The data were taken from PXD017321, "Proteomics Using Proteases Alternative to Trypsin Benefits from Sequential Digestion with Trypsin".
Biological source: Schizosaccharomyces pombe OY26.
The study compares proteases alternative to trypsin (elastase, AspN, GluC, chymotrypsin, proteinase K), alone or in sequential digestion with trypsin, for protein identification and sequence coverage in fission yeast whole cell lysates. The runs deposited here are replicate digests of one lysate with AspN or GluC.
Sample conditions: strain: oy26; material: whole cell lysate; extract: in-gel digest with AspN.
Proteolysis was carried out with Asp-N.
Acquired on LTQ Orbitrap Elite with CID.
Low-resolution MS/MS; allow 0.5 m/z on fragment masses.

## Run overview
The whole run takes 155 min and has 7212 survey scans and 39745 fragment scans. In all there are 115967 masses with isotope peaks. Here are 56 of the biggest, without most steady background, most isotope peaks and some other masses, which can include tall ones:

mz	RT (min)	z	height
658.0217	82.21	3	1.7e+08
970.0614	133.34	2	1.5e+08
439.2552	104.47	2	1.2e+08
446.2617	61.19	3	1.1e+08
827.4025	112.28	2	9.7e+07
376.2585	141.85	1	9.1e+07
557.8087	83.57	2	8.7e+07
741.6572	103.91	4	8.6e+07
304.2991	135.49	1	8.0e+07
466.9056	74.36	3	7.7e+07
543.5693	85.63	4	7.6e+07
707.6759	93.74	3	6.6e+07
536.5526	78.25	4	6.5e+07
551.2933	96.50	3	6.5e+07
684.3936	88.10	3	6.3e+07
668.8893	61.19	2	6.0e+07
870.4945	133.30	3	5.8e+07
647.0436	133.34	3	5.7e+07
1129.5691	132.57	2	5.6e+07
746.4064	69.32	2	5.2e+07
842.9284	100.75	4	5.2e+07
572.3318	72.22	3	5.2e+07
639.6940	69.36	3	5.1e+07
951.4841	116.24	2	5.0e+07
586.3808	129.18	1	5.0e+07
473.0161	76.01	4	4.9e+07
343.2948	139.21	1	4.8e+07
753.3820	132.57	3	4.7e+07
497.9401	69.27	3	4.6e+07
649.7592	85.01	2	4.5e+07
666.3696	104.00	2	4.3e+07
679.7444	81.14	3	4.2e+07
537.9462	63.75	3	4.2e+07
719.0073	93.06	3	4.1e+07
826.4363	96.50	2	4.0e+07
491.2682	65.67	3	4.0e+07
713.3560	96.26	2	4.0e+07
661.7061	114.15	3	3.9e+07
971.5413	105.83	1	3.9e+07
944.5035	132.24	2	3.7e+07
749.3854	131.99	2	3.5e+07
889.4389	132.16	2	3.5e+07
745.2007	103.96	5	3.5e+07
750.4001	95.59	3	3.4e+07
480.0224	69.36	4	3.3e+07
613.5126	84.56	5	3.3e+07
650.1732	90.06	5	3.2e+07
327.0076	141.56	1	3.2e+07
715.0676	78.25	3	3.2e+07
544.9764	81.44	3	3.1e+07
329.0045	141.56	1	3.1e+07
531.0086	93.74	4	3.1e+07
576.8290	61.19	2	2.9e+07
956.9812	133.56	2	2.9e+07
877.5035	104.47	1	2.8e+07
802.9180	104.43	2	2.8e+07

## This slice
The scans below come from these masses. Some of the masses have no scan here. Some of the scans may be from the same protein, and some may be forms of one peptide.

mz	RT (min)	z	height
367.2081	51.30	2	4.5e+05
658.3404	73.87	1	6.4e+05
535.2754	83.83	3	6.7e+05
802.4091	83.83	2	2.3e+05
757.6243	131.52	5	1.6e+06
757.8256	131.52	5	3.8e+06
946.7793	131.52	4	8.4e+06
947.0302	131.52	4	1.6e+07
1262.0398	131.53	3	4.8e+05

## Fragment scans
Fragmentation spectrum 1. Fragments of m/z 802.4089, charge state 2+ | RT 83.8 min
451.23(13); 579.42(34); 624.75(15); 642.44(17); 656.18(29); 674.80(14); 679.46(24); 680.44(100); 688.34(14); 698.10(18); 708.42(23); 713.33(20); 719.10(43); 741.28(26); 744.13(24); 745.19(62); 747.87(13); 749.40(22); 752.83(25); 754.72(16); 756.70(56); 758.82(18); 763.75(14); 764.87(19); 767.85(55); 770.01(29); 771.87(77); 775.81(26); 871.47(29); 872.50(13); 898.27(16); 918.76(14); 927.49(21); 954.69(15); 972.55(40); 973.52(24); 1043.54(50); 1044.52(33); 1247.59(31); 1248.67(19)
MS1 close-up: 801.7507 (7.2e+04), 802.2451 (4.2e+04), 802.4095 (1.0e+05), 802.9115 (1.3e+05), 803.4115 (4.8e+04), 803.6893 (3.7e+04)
Annotated peaks:
451.23 y3 +RLY
579.42 y4 +K
708.42 y5 +E
871.47 y6 +Y
972.55 y7 +T
1043.54 y8 +A
1247.59 y10 +GF
688.34 y11 2+ +Q
745.19 y12 2+ +I
872.50 y6 M+1
973.52 y7 M+1
1044.52 y8 M+1
1248.67 y10 M+1
Plausible peptides:
  DIQGFATYEKRLY (high)
Source protein: Inosine-5'-monophosphate dehydrogenase (gua1, O14344)

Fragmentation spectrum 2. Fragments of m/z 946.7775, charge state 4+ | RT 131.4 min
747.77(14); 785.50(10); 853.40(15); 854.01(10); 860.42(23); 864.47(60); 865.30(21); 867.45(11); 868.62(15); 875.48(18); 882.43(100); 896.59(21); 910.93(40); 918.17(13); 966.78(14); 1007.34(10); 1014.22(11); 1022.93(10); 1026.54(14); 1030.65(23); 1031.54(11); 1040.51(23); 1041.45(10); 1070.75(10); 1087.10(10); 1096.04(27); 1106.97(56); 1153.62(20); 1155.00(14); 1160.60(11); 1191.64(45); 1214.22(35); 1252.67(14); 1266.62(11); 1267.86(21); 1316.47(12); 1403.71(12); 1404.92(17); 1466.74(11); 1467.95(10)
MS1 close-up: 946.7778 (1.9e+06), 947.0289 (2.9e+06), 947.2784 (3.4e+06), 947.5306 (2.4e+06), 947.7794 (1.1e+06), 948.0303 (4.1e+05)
Annotated peaks:
867.45 y8
1030.65 y9 +Y
1403.71 y12 +PYL
910.93 y15 2+ +RFL
1266.62 y22 2+
1316.47 y23 2+ +V
896.59 b9
1040.51 b11 +SG
1153.62 b12 +L
1252.67 b13 +V
1466.74 b15 +VD
1191.64 b23 2+
1031.54 y9 M+1
1041.45 b11 M+1
Plausible peptides:
  DAVRVAQGVSGLVVDKGSLLRFLPYLYTGLQHALQ (fairly high)
Source protein: Inosine-5'-monophosphate dehydrogenase (gua1, O14344)

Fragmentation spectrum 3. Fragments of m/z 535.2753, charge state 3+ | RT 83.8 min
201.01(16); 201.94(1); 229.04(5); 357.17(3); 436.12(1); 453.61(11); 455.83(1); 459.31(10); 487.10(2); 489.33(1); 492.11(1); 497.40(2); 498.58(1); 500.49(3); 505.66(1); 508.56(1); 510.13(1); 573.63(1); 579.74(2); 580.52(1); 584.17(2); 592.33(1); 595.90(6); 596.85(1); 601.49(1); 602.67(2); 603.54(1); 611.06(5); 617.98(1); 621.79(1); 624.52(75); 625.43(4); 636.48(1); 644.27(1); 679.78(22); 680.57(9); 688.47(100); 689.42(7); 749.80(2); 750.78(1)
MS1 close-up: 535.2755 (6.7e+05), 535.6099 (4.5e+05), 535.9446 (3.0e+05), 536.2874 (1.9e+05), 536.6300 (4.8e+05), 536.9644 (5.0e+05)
Annotated peaks:
487.10 y7 2+
595.90 y9 2+ +FA
624.52 y10 2+ +G
688.47 y11 2+ +Q
459.31 y11 3+
229.04 b2 +DI
357.17 b3 +Q
201.01 a2
453.61 y11-H2O 3+ or y11-NH3 3+
679.78 y11-H2O 2+ or y11-NH3 2+
Plausible peptides:
  DIQGFATYEKRLY (high)
Source protein: Inosine-5'-monophosphate dehydrogenase (gua1, O14344)

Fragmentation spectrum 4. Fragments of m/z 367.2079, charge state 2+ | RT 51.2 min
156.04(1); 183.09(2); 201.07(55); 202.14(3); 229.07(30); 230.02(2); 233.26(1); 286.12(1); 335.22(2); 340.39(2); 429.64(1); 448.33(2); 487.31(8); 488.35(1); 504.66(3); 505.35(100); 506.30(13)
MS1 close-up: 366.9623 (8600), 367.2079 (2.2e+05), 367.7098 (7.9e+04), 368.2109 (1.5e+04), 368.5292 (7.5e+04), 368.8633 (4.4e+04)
Annotated peaks:
505.35 y5
229.07 b2 +DI
201.07 a2
487.31 y5-H2O or a5
506.30 y5 M+1
Plausible peptides:
  DIGTKSL (medium)
  EVGTKSL (very low)
Different peptides fit this precursor.
Source protein: Inosine-5'-monophosphate dehydrogenase (gua1, O14344), if the peptide is right

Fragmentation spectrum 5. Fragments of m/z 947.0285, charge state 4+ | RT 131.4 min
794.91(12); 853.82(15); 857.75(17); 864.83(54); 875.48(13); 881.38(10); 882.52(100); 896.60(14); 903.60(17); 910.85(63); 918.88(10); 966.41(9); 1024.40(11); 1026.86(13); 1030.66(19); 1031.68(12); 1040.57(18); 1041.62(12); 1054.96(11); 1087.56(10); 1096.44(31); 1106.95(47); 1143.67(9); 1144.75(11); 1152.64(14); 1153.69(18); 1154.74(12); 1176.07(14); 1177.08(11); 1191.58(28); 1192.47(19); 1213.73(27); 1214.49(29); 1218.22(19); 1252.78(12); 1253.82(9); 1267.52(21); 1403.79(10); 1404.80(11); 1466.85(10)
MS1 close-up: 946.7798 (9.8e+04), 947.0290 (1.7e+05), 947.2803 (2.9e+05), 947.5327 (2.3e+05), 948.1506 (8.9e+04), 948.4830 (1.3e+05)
Annotated peaks:
1030.66 y9
1143.67 y10 +L
1403.79 y12 +PY
910.85 y15 2+ +RFL
896.60 b9
1040.57 b11 +SG
1153.69 b12 +L
1252.78 b13 +V
1466.85 b15 +VD
1191.58 b23 2+
1213.73 b34 3+
1031.68 y9 M+1
1041.62 b11 M+1
1154.74 b12 M+1
1253.82 b13 M+1
1404.80 y12 M+1
Plausible peptides:
  DAVRVAQGVSGLVVDKGSLLRFLPYLYTGLQHALQ selected as M+1 (very low)
Source protein: Inosine-5'-monophosphate dehydrogenase (gua1, O14344), if the peptide is right

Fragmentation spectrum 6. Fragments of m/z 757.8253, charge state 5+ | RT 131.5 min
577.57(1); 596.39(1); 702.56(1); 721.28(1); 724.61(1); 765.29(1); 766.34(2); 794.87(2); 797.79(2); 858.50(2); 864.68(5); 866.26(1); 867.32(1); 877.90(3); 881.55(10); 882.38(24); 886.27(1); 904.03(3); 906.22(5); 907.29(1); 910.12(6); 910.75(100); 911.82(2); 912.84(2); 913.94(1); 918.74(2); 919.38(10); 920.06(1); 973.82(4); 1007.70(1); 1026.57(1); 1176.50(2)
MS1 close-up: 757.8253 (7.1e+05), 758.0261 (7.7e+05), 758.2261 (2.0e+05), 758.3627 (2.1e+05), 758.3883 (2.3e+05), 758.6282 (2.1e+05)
Annotated peaks:
766.34 y7
910.75 y15 2+
877.90 y23 3+
881.55 b25 3+
Plausible peptides:
  DAVRVAQGVSGLVVDKGSLLRFLPYLYTGLQHALQ selected as M+1 (fairly high)
Source protein: Inosine-5'-monophosphate dehydrogenase (gua1, O14344)

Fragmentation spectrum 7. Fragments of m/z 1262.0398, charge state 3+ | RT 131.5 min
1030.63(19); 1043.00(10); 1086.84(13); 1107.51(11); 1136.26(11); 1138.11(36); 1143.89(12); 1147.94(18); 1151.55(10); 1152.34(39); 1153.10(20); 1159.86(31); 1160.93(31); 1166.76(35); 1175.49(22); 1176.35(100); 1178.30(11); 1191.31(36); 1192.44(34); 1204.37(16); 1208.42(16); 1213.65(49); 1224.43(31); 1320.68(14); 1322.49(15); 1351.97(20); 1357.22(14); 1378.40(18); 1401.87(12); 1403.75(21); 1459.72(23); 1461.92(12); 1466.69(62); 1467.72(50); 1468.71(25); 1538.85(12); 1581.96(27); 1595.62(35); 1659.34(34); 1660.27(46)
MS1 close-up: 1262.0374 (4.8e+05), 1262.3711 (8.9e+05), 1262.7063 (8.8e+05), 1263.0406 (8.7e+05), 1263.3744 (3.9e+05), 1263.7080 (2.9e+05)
The same neutral mass as scan 2, in a different charge state and at about the same time. Shared peaks include scan 2's b15, b23 2+, y9 and y12.
Annotated peaks:
1030.63 y9
1143.89 y10 +L
1403.75 y12 +PY
1159.86 y20 2+
1351.97 b14
1466.69 b15 +D
1191.31 b23 2+
1459.72 b27 2+
1538.85 b29 2+ +TG
1659.34 b31 2+ +LQ
1152.34 b32 3+ +H
1213.65 b34 3+ +AL
1086.84 y19-H2O 2+
1467.72 b15 M+1
Plausible peptides:
  DAVRVAQGVSGLVVDKGSLLRFLPYLYTGLQHALQ (low)
Source protein: Inosine-5'-monophosphate dehydrogenase (gua1, O14344), if the peptide is right

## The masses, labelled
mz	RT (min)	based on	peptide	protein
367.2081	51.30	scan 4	DIGTKSL (uncertain)	gua1, if the peptide is right
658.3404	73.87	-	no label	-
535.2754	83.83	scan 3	DIQGFATYEKRLY	gua1
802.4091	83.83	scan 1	DIQGFATYEKRLY	gua1
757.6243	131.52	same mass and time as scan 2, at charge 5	DAVRVAQGVSGLVVDKGSLLRFLPYLYTGLQHALQ	gua1
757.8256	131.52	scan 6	DAVRVAQGVSGLVVDKGSLLRFLPYLYTGLQHALQ selected as M+1	gua1
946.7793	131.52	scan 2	DAVRVAQGVSGLVVDKGSLLRFLPYLYTGLQHALQ	gua1
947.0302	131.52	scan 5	DAVRVAQGVSGLVVDKGSLLRFLPYLYTGLQHALQ selected as M+1 (only a guess)	gua1, if the peptide is right
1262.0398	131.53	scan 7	DAVRVAQGVSGLVVDKGSLLRFLPYLYTGLQHALQ (uncertain)	gua1, if the peptide is right

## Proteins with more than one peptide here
- Scans 1, 2, 3 and 6: 2 peptides of Inosine-5'-monophosphate dehydrogenase (gua1, O14344). These scans cover residues 445-479 and 512-524 of its 524 residues. Scans 4, 5 and 7 may belong here too.